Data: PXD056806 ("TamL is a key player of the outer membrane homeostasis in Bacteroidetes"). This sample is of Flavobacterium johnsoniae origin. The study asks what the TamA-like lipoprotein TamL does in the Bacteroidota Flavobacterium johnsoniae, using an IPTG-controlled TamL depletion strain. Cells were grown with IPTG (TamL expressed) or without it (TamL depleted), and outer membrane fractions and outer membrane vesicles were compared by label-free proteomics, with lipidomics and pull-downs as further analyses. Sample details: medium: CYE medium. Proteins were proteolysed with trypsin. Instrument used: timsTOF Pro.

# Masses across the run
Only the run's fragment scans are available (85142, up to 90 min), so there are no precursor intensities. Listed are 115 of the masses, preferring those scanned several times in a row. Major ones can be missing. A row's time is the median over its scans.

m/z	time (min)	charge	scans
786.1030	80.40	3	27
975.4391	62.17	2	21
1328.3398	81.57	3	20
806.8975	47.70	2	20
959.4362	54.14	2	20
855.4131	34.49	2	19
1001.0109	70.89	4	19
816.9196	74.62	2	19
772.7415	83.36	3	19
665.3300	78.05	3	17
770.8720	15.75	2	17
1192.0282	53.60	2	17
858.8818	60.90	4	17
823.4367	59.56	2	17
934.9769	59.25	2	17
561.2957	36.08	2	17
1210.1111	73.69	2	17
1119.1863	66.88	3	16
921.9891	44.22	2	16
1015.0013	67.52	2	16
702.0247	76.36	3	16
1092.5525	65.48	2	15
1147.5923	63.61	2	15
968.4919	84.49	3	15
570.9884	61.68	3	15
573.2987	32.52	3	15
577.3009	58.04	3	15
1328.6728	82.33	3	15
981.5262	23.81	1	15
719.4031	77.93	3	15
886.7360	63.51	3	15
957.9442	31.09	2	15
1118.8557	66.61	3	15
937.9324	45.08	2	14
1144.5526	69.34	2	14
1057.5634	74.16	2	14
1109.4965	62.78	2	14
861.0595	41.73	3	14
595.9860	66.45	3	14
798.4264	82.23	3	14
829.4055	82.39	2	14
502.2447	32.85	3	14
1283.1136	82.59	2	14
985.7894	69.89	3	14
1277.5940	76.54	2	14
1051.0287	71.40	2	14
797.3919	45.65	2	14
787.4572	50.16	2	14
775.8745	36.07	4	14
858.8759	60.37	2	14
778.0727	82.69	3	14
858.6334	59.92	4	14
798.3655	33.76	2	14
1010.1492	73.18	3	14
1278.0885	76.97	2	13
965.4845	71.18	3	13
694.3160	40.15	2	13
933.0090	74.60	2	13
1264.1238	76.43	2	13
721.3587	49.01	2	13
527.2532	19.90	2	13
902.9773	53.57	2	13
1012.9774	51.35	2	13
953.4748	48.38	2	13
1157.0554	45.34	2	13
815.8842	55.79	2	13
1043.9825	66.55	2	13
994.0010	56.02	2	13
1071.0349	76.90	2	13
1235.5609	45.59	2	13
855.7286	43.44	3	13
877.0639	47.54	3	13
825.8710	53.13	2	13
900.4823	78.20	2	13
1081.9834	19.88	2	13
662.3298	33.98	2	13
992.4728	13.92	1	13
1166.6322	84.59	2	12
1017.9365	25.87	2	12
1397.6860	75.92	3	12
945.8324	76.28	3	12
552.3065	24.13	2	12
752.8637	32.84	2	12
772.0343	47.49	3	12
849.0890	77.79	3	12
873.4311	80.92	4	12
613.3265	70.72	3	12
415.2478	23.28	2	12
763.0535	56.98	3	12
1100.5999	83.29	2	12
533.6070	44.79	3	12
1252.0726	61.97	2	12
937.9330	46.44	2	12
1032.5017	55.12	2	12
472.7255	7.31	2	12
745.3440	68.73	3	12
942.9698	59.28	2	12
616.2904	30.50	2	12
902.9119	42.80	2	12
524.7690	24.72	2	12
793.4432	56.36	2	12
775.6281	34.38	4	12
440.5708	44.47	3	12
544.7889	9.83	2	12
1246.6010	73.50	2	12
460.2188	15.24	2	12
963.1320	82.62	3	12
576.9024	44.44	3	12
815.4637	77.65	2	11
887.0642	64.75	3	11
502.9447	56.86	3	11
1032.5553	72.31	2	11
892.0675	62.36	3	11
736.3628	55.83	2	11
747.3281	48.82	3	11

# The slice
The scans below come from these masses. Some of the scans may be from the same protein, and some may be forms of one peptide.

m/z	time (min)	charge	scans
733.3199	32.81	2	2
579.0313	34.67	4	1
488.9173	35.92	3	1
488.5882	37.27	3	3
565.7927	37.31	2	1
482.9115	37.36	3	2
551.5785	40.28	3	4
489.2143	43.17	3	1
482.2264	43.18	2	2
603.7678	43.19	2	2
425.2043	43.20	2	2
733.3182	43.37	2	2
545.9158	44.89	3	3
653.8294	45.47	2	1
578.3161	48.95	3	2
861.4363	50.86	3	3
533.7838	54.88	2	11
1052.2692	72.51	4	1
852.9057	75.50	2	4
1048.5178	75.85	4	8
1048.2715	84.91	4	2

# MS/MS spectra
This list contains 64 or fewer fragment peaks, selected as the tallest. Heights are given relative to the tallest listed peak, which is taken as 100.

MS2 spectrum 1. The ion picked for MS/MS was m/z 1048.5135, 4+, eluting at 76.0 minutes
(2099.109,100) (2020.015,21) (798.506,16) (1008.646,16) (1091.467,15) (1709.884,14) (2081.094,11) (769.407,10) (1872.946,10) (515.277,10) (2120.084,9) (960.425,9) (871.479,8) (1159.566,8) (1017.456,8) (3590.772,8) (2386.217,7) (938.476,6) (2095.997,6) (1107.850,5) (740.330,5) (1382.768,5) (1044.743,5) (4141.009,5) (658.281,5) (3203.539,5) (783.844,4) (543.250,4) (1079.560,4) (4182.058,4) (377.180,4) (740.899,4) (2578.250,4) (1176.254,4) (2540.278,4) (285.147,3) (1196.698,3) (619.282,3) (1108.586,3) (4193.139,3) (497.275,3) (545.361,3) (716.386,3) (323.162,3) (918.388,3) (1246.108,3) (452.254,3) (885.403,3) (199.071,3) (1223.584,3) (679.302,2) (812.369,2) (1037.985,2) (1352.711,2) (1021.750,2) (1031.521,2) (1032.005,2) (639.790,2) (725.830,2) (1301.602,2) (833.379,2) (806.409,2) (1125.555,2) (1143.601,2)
Proposed peptide: NGLVSMLGVTNGNLNQSNEEVFYTAGPNTNTTHSPSILAK with an M+1 precursor
P(correct): 0.30
Not ruled out: NGLVSMLGVTN[Deamidated]GNLNQSNEEVFYTAGPNTNTTHSPSILAK 0.10; NGLVSMLGVTNGNLN[Deamidated]QSNEEVFYTAGPNTNTTHSPSILAK 0.05; NGLVSMLGVTNGN[Deamidated]LNQSNEEVFYTAGPNTNTTHSPSILAK 0.05
Fragment matches for the first candidate:
- 740.899: y14 2+
- 769.407: y15 2+
- 1709.884: y17
- 1872.946: y18
- 2020.015: y19
- 1246.108: y23 2+
- 2578.250: y24
- 871.479: b9
- 1143.601: b12
- 1125.555: b12-H2O
- 1352.711: b14-H2O

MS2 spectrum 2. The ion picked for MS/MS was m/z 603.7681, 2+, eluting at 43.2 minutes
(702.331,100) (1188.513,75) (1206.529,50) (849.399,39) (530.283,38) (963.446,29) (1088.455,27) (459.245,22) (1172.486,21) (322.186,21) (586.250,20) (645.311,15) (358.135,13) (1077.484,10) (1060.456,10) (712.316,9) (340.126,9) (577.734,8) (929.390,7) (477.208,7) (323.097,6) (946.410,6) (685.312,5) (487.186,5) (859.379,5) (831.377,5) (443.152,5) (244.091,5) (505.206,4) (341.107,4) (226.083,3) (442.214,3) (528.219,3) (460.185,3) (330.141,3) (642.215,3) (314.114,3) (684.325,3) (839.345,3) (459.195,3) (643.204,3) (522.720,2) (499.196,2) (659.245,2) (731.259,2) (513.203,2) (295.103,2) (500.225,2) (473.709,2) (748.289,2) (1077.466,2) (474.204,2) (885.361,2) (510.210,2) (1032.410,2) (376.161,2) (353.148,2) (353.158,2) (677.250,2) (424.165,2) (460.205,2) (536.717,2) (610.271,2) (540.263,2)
Proposed peptide: ENNFGDAHFR
P(correct): 0.99
Fragment matches:
- 322.186: y2
- 459.245: y3
- 530.283: y4
- 645.311: y5
- 702.331: y6
- 849.399: y7
- 963.446: y8
- 1077.484: y9
- 244.091: b2
- 358.135: b3
- 505.206: b4
- 677.250: b6
- 748.289: b7
- 1032.410: b9
- 442.214: y3-NH3
- 684.325: y6-H2O
- 685.312: y6-NH3
- 831.377: y7-H2O
- 946.410: y8-NH3
- 473.709: y8-NH3 2+
- 1060.456: y9-NH3
- 226.083: b2-H2O
- 340.126: b3-H2O
- 341.107: b3-NH3
- 487.186: b4-H2O
- 659.245: b6-H2O
- 731.259: b7-NH3
- 330.141: a3
- 477.208: a4
- 1206.529: prec
- 376.161: internal NNF

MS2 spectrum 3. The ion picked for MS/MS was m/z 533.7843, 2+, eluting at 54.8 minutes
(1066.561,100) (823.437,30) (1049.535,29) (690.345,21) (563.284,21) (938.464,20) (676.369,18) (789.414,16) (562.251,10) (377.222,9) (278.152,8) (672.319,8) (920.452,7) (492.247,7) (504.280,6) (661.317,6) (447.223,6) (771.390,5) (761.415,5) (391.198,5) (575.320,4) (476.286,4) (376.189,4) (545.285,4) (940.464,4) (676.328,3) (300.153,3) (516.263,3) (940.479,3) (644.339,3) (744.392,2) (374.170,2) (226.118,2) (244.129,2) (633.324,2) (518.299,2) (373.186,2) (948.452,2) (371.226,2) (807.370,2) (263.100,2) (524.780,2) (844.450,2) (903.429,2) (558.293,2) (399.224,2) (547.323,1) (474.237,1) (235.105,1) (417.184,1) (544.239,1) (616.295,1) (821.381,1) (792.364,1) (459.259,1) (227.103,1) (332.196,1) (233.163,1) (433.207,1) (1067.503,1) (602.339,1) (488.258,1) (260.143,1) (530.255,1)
Proposed peptide: KDFLADVMK
P(correct): 0.99
Fragment matches:
- 278.152: y2
- 377.222: y3
- 492.247: y4
- 563.284: y5
- 676.369: y6
- 823.437: y7
- 938.464: y8
- 244.129: b2
- 391.198: b3
- 504.280: b4
- 575.320: b5
- 690.345: b6
- 789.414: b7
- 920.452: b8
- 260.143: y2-H2O
- 474.237: y4-H2O
- 226.118: b2-H2O
- 227.103: b2-NH3
- 373.186: b3-H2O
- 374.170: b3-NH3
- 558.293: b5-NH3
- 903.429: b8-NH3
- 476.286: a4
- 547.323: a5
- 761.415: a7
- 524.780: prec-H2O 2+
- 1066.561: prec
- 263.100: internal DF
- 300.153: internal LAD
- 332.196: internal FLA
- 376.189: internal DFL
- 399.224: internal LADV
- 447.223: internal DFLA

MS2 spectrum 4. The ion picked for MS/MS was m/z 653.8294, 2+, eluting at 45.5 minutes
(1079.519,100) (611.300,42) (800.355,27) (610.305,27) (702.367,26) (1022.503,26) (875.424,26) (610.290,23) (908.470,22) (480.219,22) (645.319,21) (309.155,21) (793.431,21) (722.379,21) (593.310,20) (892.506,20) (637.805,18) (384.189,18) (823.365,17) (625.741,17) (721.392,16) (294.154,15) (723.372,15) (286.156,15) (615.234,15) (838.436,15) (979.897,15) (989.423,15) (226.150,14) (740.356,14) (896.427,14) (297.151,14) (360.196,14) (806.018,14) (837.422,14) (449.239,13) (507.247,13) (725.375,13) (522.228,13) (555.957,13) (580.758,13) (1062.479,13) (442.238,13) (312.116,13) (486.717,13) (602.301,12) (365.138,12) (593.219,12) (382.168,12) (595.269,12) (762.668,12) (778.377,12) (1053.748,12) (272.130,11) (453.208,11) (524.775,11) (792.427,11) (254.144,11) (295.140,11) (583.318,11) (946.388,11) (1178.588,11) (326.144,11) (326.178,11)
Proposed peptide: NLGNANIYSANR
P(correct): 0.99
Fragment matches:
- 360.196: y3
- 610.290: y5
- 723.372: y6
- 837.422: y7
- 908.470: y8
- 1022.503: y9
- 1079.519: y10
- 272.130: y2-NH3
- 1062.479: y10-NH3
- 382.168: b4-NH3
- 453.208: b5-NH3
- 645.319: prec-NH3 2+

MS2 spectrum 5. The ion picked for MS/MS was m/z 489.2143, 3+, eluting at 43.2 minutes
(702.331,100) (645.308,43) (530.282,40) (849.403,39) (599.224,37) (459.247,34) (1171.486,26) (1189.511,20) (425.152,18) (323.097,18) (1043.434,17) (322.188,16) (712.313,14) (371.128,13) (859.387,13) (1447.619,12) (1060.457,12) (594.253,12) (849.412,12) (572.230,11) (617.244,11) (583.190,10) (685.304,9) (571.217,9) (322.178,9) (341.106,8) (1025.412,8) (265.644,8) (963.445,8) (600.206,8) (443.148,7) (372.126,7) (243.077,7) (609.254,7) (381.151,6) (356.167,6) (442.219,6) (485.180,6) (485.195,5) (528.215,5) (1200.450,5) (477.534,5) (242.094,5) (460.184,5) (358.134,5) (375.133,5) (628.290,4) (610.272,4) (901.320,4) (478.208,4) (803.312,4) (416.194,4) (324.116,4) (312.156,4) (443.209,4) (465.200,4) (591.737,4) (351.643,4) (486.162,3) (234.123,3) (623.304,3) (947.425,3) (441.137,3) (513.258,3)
Relative to scan 2, this peptide measures about 259.10 Da heavier. Shared peaks include that scan's y2, y3, y4, y5, y6, y7 and y8. Moved by the same mass: that scan's b3 to 617.244 (b5 here).
Proposed peptide: QMENNFGDAHFR
P(correct): 0.99
Fragment matches:
- 322.188: y2
- 459.247: y3
- 530.282: y4
- 265.644: y4 2+
- 645.308: y5
- 702.331: y6
- 849.403: y7
- 963.445: y8
- 617.244: b5
- 442.219: y3-NH3
- 513.258: y4-NH3
- 628.290: y5-NH3
- 685.304: y6-NH3
- 416.194: y7-H2O 2+
- 1060.457: y9-NH3
- 1189.511: y10-NH3
- 242.094: b2-H2O
- 243.077: b2-NH3
- 372.126: b3-NH3
- 485.180: b4-H2O
- 486.162: b4-NH3
- 599.224: b5-H2O
- 600.206: b5-NH3
- 803.312: b7-H2O
- 358.134: internal ENN
- 375.133: internal MEN
- 381.151: internal GDAH

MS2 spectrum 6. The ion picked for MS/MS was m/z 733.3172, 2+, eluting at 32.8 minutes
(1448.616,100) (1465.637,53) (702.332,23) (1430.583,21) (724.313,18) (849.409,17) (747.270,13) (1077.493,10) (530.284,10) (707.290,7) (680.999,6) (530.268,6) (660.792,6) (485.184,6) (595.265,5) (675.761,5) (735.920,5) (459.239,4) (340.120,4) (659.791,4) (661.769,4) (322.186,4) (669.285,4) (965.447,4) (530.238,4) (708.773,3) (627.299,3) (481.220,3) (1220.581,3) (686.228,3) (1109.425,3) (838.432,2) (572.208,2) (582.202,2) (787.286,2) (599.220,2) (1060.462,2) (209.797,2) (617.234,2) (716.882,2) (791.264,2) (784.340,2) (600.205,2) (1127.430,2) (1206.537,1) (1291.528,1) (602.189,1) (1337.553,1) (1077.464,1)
The same neutral mass as scan 5, in a different charge state, but 10 min earlier. Recurring here: scan 5's b5, y2, y3, y4, y6 and y7.
Proposed peptide: QMENNFGDAHFR
P(correct): 0.99
Fragment matches:
- 322.186: y2
- 459.239: y3
- 530.284: y4
- 702.332: y6
- 849.409: y7
- 1077.493: y9
- 1206.537: y10
- 1337.553: y11
- 669.285: y11 2+
- 617.234: b5
- 1291.528: b11
- 627.299: y5-H2O
- 1060.462: y9-NH3
- 530.238: y9-H2O 2+
- 595.265: y10-NH3 2+
- 485.184: b4-H2O
- 599.220: b5-H2O
- 600.205: b5-NH3
- 747.270: b6-NH3
- 1127.430: b10-NH3
- 724.313: prec-H2O 2+
- 1465.637: prec

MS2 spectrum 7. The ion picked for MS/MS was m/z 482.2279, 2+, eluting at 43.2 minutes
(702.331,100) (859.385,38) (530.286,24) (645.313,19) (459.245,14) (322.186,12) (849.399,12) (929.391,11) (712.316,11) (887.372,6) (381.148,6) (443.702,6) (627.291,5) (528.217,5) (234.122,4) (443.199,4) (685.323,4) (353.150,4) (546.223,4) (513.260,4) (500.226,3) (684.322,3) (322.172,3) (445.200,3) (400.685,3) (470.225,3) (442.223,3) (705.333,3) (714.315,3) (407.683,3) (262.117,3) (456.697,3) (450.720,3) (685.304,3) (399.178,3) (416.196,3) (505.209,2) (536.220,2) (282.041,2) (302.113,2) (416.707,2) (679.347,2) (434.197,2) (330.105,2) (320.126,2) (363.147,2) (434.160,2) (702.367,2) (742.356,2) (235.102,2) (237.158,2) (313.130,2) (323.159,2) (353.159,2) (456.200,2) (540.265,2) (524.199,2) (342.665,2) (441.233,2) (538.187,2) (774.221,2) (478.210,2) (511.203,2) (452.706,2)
Relative to scan 2, this peptide measures about 243.08 Da lighter. Shared peaks include scan 2's y2, y3, y4, y5, y6 and y7. Moved by the same mass: scan 2's b6 to 434.160 (b4 here), b7 to 505.209 (b5 here).
Proposed peptide: NFGDAHFR
P(correct): 0.99
Fragment matches:
- 322.186: y2
- 459.245: y3
- 530.286: y4
- 645.313: y5
- 323.159: y5 2+
- 702.331: y6
- 849.399: y7
- 262.117: b2
- 434.160: b4
- 505.209: b5
- 441.233: y3-H2O
- 442.223: y3-NH3
- 513.260: y4-NH3
- 627.291: y5-H2O
- 684.322: y6-H2O
- 685.304: y6-NH3
- 342.665: y6-H2O 2+
- 416.196: y7-H2O 2+
- 302.113: b3-NH3
- 234.122: a2
- 320.126: internal FGD
- 381.148: internal GDAH

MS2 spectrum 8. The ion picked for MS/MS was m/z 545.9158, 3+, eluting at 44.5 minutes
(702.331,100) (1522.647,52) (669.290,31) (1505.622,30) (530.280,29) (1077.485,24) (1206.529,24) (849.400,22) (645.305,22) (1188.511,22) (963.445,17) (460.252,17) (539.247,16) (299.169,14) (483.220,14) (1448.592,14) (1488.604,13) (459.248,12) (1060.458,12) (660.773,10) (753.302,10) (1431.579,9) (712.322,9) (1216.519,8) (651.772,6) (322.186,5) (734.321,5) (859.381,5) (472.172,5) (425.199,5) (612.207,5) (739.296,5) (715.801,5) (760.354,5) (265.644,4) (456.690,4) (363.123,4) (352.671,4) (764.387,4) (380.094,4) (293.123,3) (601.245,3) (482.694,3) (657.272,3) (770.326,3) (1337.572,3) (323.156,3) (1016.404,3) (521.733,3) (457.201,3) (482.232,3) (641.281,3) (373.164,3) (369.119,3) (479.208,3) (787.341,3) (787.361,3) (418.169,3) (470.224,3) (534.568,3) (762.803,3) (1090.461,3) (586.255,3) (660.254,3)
Against scan 5, the neutral mass is about 170.10 Da heavier. Shared peaks include that scan's y2, y3, y4, y4 2+, y5, y6, y7 and y8. Shifted by that mass: that scan's b5 to 787.341 (b7 here).
Proposed peptide: IGQMENNFGDAHFR
P(correct): 0.99
Fragment matches:
- 322.186: y2
- 459.248: y3
- 530.280: y4
- 265.644: y4 2+
- 645.305: y5
- 323.156: y5 2+
- 702.331: y6
- 849.400: y7
- 425.199: y7 2+
- 963.445: y8
- 482.232: y8 2+
- 1077.485: y9
- 539.247: y9 2+
- 1206.529: y10
- 1337.572: y11
- 669.290: y11 2+
- 1522.647: y13
- 299.169: b3
- 787.341: b7
- 1060.458: y9-NH3
- 1188.511: y10-H2O
- 660.773: y11-NH3 2+
- 1448.592: y12-NH3
- 1505.622: y13-NH3
- 753.302: y13-NH3 2+
- 770.326: b7-NH3

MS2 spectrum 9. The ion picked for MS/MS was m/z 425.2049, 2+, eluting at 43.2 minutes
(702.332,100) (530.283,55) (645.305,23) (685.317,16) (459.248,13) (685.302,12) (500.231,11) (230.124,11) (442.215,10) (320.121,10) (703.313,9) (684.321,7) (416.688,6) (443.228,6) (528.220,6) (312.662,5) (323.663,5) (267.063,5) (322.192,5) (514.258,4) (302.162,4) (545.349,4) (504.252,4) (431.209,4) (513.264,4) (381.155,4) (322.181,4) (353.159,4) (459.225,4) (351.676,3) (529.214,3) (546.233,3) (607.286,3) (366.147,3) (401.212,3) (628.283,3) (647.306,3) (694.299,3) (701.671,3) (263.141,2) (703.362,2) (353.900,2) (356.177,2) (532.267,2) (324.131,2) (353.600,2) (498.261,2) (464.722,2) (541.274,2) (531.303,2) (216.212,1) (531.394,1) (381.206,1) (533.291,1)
Compared with scan 7, the neutral mass is about 114.05 Da lighter. The peaks in common include scan 7's y2, y3, y4, y5 and y6. Shifted by that mass: that scan's b4 to 320.121 (b3 here).
Proposed peptide: FGDAHFR
P(correct): 0.99
Fragment matches:
- 322.192: y2
- 459.248: y3
- 530.283: y4
- 645.305: y5
- 702.332: y6
- 351.676: y6 2+
- 320.121: b3
- 528.220: b5
- 442.215: y3-NH3
- 513.264: y4-NH3
- 628.283: y5-NH3
- 684.321: y6-H2O
- 685.302: y6-NH3
- 416.688: prec-NH3 2+
- 324.131: internal DAH

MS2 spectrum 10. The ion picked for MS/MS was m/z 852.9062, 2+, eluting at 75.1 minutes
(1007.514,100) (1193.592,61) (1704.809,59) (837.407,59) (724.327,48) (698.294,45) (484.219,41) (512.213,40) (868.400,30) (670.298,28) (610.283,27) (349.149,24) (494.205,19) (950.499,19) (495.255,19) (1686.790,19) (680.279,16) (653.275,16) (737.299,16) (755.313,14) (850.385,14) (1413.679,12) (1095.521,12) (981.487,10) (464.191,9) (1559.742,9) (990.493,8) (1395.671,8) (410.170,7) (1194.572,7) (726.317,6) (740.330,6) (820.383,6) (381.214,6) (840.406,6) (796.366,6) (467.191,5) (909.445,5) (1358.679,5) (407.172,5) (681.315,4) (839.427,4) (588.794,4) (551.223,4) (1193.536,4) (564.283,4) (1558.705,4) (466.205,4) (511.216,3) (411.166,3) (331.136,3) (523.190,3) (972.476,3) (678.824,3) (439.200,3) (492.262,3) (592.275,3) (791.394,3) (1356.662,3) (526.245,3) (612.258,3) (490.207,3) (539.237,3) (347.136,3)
Proposed peptide: SGFGYWGILNN[Deamidated]NAYK
P(correct): 0.95
Fragment matches:
- 381.214: y3
- 495.255: y4
- 610.283: y5
- 724.327: y6
- 837.407: y7
- 950.499: y8
- 1007.514: y9
- 1193.592: y10
- 1356.662: y11
- 678.824: y11 2+
- 1413.679: y12
- 349.149: b4
- 512.213: b5
- 698.294: b6
- 755.313: b7
- 868.400: b8
- 981.487: b9
- 1095.521: b10
- 1558.705: b14
- 820.383: y7-NH3
- 990.493: y9-NH3
- 588.794: y10-NH3 2+
- 331.136: b4-H2O
- 494.205: b5-H2O
- 680.279: b6-H2O
- 737.299: b7-H2O
- 850.385: b8-H2O
- 1193.536: b11-NH3
- 484.219: a5
- 670.298: a6
- 840.406: a8
- 1704.809: prec
- 407.172: internal GYW
- 464.191: internal GYWG

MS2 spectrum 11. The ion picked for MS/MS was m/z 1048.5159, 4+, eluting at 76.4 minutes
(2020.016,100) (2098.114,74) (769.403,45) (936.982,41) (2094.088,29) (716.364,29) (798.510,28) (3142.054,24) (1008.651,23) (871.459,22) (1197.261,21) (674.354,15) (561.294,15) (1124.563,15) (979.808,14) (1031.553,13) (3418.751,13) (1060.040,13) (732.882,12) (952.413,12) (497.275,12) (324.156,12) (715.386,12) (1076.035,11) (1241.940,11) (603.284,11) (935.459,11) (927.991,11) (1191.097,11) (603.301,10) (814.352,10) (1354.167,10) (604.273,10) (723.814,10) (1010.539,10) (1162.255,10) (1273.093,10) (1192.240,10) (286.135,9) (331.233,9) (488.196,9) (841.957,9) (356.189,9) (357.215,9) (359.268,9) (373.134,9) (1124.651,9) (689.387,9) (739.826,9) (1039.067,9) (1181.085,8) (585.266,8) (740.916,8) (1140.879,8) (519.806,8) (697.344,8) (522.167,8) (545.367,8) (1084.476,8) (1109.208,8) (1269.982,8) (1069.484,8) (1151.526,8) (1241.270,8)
Proposed peptide: N[Deamidated]GLVSMLGVTNGNLNQSNEEVFYTAGPNTNTTHSPSILAK
P(correct): 0.60
Fragment matches:
- 331.233: y3
- 769.403: y15 2+
- 936.982: y18 2+
- 2020.016: y19
- 1060.040: y20 2+
- 1124.563: y21 2+
- 286.135: b3
- 603.284: b6
- 716.364: b7
- 585.266: b6-H2O
- 357.215: internal GLVS
- 373.134: internal NEE

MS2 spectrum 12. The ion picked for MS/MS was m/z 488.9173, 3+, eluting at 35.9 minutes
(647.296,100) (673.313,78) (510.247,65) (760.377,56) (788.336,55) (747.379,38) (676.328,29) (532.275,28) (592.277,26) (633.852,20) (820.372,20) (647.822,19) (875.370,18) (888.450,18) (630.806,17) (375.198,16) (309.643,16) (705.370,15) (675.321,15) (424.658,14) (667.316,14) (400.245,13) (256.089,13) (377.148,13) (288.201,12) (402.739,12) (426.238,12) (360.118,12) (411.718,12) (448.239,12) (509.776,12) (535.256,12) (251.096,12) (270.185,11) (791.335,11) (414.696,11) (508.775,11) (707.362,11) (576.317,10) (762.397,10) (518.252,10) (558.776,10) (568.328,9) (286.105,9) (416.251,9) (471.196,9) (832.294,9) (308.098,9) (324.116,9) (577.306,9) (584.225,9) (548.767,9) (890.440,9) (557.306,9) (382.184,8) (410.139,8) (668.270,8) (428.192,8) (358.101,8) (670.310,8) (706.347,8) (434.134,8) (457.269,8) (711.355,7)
Proposed peptide: LGYDKQLN[Deamidated]EDLR
P(correct): 0.99
Fragment matches:
- 288.201: y2
- 532.275: y4
- 647.296: y5
- 760.377: y6
- 888.450: y7
- 508.775: y8 2+
- 647.822: y10 2+
- 676.328: y11 2+
- 577.306: b5
- 705.370: b6
- 667.316: y11-H2O 2+
- 535.256: internal YDKQ

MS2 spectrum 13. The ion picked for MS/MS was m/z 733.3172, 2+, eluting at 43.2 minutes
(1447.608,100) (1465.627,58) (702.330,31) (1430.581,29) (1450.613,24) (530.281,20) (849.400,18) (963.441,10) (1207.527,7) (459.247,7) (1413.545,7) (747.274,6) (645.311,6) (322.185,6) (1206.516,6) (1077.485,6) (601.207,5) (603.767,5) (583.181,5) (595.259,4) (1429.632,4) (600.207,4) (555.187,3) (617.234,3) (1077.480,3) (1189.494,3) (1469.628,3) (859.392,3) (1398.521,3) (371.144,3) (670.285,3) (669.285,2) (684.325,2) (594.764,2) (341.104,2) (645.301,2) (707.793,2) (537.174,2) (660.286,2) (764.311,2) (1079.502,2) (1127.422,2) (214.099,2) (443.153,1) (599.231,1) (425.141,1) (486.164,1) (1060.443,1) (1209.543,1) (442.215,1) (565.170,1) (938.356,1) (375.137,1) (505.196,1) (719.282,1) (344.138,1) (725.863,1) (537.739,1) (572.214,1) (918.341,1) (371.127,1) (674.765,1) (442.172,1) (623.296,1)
The same precursor as scan 6, but 10 min later. Shared peaks include that scan's y2, y3, y4, y6, y7, y9, y10 and y11 2+.
Proposed peptide: QMENNFGDAHFR
P(correct): 0.99
Fragment matches:
- 322.185: y2
- 459.247: y3
- 530.281: y4
- 645.311: y5
- 702.330: y6
- 849.400: y7
- 963.441: y8
- 1077.485: y9
- 1206.516: y10
- 603.767: y10 2+
- 669.285: y11 2+
- 617.234: b5
- 764.311: b6
- 442.215: y3-NH3
- 684.325: y6-H2O
- 1060.443: y9-NH3
- 1189.494: y10-NH3
- 594.764: y10-H2O 2+
- 595.259: y10-NH3 2+
- 660.286: y11-H2O 2+
- 486.164: b4-NH3
- 599.231: b5-H2O
- 600.207: b5-NH3
- 747.274: b6-NH3
- 918.341: b8-H2O
- 1127.422: b10-NH3
- 1465.627: prec
- 1207.527: y10 iso1

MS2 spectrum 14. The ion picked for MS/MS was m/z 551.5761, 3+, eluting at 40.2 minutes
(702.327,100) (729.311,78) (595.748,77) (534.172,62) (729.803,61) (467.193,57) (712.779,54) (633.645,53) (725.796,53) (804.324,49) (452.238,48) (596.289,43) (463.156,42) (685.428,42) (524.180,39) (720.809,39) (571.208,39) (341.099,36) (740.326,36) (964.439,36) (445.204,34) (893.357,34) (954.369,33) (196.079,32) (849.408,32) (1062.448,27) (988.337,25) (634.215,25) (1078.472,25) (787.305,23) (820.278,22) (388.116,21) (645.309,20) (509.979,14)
Relative to scan 8, the neutral mass is about 16.98 Da heavier. Recurring here: scan 8's y5, y6 and y7. Moved by the same mass: that scan's b7 to 804.324.
Proposed peptide: IGQM[Oxidation]ENN[Deamidated]FGDAHFR
P(correct): 0.70
Not ruled out: IGQM[Oxidation]EN[Deamidated]NFGDAHFR 0.10
The peaks do not settle the modification site.
Fragment matches for the first candidate:
- 645.309: y5
- 702.327: y6
- 849.408: y7
- 964.439: y8
- 1078.472: y9
- 804.324: b7
- 595.748: y10-NH3 2+
- 740.326: b7-CH4SO
- 787.305: b7-NH3

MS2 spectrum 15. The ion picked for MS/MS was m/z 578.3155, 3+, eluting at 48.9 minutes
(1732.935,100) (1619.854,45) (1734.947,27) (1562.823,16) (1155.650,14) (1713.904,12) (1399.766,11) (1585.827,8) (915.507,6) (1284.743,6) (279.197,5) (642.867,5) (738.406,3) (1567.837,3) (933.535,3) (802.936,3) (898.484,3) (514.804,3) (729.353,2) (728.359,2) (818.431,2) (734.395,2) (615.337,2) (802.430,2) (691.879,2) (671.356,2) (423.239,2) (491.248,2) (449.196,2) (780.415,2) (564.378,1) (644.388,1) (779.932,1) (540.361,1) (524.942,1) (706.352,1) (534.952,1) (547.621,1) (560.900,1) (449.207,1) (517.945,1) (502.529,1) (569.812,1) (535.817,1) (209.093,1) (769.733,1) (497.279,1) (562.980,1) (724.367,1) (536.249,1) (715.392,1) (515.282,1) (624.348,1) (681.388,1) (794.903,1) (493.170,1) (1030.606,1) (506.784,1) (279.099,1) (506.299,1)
Proposed peptide: LGYDKQLNEDLRIR
P(correct): 0.99
Fragment matches:
- 279.197: y4 2+
- 915.507: y7
- 514.804: y8 2+
- 1284.743: y10
- 642.867: y10 2+
- 1399.766: y11
- 1562.823: y12
- 1619.854: y13
- 449.207: b4
- 818.431: b7
- 540.361: y4-NH3
- 898.484: y7-NH3
- 569.812: y9-H2O 2+
- 691.879: y11-NH3 2+
- 1732.935: prec

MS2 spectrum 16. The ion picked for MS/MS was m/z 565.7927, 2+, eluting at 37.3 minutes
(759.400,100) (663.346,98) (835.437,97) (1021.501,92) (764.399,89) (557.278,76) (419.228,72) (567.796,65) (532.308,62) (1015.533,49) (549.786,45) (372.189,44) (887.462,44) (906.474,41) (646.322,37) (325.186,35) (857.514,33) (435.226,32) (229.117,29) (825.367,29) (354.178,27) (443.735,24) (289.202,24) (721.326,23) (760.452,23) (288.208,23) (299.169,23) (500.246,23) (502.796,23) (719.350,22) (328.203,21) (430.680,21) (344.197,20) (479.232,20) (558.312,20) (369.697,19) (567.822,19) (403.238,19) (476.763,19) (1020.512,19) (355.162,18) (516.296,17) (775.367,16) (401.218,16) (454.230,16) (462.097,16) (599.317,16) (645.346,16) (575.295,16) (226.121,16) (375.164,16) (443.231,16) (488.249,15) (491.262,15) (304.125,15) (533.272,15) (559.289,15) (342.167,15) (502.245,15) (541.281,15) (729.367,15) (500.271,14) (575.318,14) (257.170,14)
Proposed peptide: DKQLNEDLR
P(correct): 0.99
Fragment matches:
- 288.208: y2
- 403.238: y3
- 646.322: y5
- 759.400: y6
- 887.462: y7
- 1015.533: y8
- 372.189: b3
- 599.317: b5
- 435.226: y7-H2O 2+
- 226.121: b2-H2O
- 354.178: b3-H2O
- 355.162: b3-NH3
- 825.367: b7-H2O
- 344.197: a3
- 557.278: prec-NH3 2+

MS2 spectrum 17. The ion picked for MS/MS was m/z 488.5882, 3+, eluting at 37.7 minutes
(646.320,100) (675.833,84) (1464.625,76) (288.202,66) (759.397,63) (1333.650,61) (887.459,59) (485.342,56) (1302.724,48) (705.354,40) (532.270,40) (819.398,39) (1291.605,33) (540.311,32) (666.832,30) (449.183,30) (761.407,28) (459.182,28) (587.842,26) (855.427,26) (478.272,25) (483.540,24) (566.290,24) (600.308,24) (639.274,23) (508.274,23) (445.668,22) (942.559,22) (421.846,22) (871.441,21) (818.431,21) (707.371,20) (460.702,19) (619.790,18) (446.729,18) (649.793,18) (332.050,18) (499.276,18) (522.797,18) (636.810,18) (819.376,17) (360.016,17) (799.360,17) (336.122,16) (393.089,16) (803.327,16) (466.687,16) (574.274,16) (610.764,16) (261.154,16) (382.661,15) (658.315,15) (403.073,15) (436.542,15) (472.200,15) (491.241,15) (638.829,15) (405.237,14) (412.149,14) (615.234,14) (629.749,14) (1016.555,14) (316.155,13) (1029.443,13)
Relative to scan 12, the neutral mass is about 0.99 Da lighter. The peaks in common include that scan's b6, y2 and y4. Moved by the same mass, divided by the ion's charge: that scan's y6 to 759.397, y7 to 887.459, y8 2+ to 508.274, y11 2+ to 675.833.
Proposed peptide: LGYDKQLNEDLR
P(correct): 0.99
Fragment matches:
- 288.202: y2
- 532.270: y4
- 759.397: y6
- 887.459: y7
- 508.274: y8 2+
- 675.833: y11 2+
- 705.354: b6
- 818.431: b7
- 499.276: y8-H2O 2+
- 666.832: y11-H2O 2+
- 636.810: b11-NH3 2+
- 472.200: internal LNED

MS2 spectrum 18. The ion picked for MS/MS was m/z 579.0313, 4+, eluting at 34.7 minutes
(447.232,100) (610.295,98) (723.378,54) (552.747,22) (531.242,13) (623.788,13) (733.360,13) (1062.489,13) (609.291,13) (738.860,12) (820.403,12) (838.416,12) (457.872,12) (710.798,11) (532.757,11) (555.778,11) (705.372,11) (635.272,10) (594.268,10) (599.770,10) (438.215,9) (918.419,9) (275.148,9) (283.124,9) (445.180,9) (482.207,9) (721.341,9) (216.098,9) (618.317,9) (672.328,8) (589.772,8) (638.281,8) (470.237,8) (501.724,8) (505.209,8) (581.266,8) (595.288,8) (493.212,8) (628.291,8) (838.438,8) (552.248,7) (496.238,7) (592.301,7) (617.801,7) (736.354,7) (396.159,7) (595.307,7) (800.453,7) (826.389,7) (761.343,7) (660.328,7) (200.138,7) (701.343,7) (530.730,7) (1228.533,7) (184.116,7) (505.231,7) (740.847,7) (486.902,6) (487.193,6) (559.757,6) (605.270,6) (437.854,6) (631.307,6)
Proposed peptide: LTGSYYHNANLGNANIYSANR
P(correct): 0.90
Fragment matches:
- 447.232: y4
- 610.295: y5
- 723.378: y6
- 617.801: b11 2+
- 738.860: b14 2+
- 705.372: y6-H2O
- 820.403: y7-NH3
- 1062.489: y10-NH3
- 918.419: b8-H2O
- 552.248: b10-H2O 2+
- 552.747: b10-NH3 2+
- 609.291: b11-NH3 2+

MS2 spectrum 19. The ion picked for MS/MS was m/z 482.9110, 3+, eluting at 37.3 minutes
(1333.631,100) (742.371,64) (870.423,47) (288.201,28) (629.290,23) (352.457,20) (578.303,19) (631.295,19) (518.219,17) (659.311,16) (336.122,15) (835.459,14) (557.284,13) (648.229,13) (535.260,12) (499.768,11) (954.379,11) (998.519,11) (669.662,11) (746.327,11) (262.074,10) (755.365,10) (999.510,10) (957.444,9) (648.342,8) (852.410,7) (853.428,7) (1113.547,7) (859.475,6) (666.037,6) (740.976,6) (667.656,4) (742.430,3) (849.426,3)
Compared with scan 17, this peptide measures about 17.03 Da lighter. Shared peaks include scan 17's y2. Moved by the same mass, divided by the ion's charge: that scan's y6 to 742.371, y7 to 870.423, y8 2+ to 499.768.
Proposed peptide: LGYDKQLN[Ammonia-loss]EDLR
P(correct): 0.70
Fragment matches:
- 288.201: y2
- 629.290: y5
- 742.371: y6
- 870.423: y7
- 998.519: y8
- 499.768: y8 2+
- 1113.547: y9
- 557.284: y9 2+
- 1333.631: y11
- 852.410: y7-H2O

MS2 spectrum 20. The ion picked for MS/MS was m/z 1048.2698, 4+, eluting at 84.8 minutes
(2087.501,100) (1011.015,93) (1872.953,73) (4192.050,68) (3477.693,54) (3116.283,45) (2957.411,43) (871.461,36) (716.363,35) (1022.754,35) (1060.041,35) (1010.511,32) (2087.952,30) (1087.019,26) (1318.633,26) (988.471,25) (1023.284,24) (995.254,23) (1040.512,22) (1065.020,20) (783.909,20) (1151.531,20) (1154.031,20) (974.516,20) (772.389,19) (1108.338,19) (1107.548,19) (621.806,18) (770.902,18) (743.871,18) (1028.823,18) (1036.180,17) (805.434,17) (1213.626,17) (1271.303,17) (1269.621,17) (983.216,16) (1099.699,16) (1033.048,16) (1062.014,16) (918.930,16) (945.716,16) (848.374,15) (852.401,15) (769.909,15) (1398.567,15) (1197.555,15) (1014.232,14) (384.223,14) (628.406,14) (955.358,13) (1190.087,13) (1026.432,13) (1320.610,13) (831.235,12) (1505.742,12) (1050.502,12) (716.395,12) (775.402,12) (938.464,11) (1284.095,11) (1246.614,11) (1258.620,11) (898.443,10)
Proposed peptide: NGLVSMLGVTNGNLNQSNEEVFYTAGPNTNTTHSPSILAK
P(correct): 0.60
Fragment matches:
- 628.406: y6
- 1872.953: y18
- 1010.511: y19 2+
- 1060.041: y20 2+
- 1269.621: y36 3+
- 384.223: b4
- 772.389: b8
- 871.461: b9

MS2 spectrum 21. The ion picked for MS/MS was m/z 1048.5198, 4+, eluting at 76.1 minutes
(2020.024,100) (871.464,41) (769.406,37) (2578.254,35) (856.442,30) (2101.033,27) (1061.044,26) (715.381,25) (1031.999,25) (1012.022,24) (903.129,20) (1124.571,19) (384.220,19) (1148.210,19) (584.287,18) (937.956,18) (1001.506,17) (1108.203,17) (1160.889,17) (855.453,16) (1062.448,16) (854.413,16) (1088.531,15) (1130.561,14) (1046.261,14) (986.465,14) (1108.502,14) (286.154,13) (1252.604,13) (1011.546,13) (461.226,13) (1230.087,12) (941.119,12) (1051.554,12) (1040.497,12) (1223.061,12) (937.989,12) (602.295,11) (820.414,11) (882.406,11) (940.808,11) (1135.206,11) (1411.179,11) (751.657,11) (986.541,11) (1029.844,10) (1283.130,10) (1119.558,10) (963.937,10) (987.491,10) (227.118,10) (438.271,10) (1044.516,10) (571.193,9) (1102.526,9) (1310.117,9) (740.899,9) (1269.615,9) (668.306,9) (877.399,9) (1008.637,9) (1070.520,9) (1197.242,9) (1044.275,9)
Proposed peptide: NGLVSMLGVTNGNLNQSNEEVFYTAGPNTNTTHSPSILAK with an M+1 precursor
P(correct): 0.55
Not ruled out: NGLVSMLGVTN[Deamidated]GNLNQSNEEVFYTAGPNTNTTHSPSILAK 0.15; NGLVSMLGVTNGNLN[Deamidated]QSNEEVFYTAGPNTNTTHSPSILAK 0.10; NGLVSMLGVTNGNLNQSN[Deamidated]EEVFYTAGPNTNTTHSPSILAK 0.05
Fragment matches for the first candidate:
- 740.899: y14 2+
- 769.406: y15 2+
- 855.453: y17 2+
- 2020.024: y19
- 1124.571: y21 2+
- 2578.254: y24
- 1269.615: y36 3+
- 384.220: b4
- 602.295: b6
- 715.381: b7
- 871.464: b9
- 1001.506: y19-H2O 2+
- 2101.033: y20-H2O
- 584.287: b6-H2O

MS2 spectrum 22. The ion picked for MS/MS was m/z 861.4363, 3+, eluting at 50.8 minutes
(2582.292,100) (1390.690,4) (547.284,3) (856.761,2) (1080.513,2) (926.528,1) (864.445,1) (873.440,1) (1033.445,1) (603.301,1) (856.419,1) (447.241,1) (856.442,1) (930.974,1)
Proposed peptide: IRLTGSYYHNANLGNANIYSANR
P(correct): 0.60
Fragment matches:
- 603.301: b10 2+
- 1390.690: b12
- 873.440: b16 2+
- 864.445: b16-H2O 2+
- 2582.292: prec

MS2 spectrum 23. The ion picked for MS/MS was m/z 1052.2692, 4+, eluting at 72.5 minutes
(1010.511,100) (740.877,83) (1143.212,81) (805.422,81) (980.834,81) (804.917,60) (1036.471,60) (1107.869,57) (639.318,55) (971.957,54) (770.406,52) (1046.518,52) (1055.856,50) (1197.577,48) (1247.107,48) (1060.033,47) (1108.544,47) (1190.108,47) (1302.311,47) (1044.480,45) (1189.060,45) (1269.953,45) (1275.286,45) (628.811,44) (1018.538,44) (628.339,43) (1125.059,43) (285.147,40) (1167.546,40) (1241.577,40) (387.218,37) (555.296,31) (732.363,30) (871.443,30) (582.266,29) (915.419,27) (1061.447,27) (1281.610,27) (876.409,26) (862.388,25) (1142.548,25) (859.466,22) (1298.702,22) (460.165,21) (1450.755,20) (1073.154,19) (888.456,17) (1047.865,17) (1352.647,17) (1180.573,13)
Proposed peptide: NGLVSM[Oxidation]LGVTNGNLNQSNEEVFYTAGPNTNTTHSPSILAK
P(correct): 0.60
Fragment matches:
- 740.877: y14 2+
- 804.917: y16 2+
- 1010.511: y19 2+
- 1060.033: y20 2+
- 1180.573: y22-NH3 2+
- 1142.548: b12-NH3
- 805.422: y16 2+ iso1

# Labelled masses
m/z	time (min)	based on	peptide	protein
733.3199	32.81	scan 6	QMENNFGDAHFR	Porin (A5FJ03)
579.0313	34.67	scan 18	LTGSYYHNANLGNANIYSANR	Porin (A5FJ03)
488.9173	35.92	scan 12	LGYDKQLN[Deamidated]EDLR	Porin (A5FJ03)
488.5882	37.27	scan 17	LGYDKQLNEDLR	Porin (A5FJ03)
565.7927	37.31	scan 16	DKQLNEDLR	Porin (A5FJ03)
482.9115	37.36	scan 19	LGYDKQLN[Ammonia-loss]EDLR (uncertain)	Porin (A5FJ03), if the peptide is right
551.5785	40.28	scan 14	IGQM[Oxidation]ENN[Deamidated]FGDAHFR (uncertain)	Porin (A5FJ03), if the peptide is right
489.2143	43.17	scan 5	QMENNFGDAHFR	Porin (A5FJ03)
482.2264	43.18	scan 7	NFGDAHFR	Porin (A5FJ03)
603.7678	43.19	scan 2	ENNFGDAHFR	Porin (A5FJ03)
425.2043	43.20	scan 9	FGDAHFR	Porin (A5FJ03)
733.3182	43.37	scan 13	QMENNFGDAHFR	Porin (A5FJ03)
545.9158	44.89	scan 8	IGQMENNFGDAHFR	Porin (A5FJ03)
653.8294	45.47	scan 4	NLGNANIYSANR	Porin (A5FJ03)
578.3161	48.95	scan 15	LGYDKQLNEDLRIR	Porin (A5FJ03)
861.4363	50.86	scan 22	IRLTGSYYHNANLGNANIYSANR (uncertain)	Porin (A5FJ03), if the peptide is right
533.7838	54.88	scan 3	KDFLADVMK	Porin (A5FJ03)
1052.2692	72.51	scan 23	NGLVSM[Oxidation]LGVTNGNLNQSNEEVFYTAGPNTNTTHSPSILAK (uncertain)	Porin (A5FJ03), if the peptide is right
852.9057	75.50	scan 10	SGFGYWGILNN[Deamidated]NAYK	Porin (A5FJ03)
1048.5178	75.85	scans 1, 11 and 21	N[Deamidated]GLVSMLGVTNGNLNQSNEEVFYTAGPNTNTTHSPSILAK (uncertain)	Porin (A5FJ03), if the peptide is right
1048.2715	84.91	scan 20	NGLVSMLGVTNGNLNQSNEEVFYTAGPNTNTTHSPSILAK (uncertain)	Porin (A5FJ03), if the peptide is right

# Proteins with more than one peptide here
- Scans 2, 3, 4, 5, 6, 7, 8, 9, 10, 12, 13, 15, 16, 17, 18 and 21: 13 peptides of Porin (Fjoh_1779, A5FJ03). These scans cover residues 154-162, 168-181 and 215-304 of its 483 residues. Scans 1, 11, 14, 19, 20, 22 and 23 may belong here too.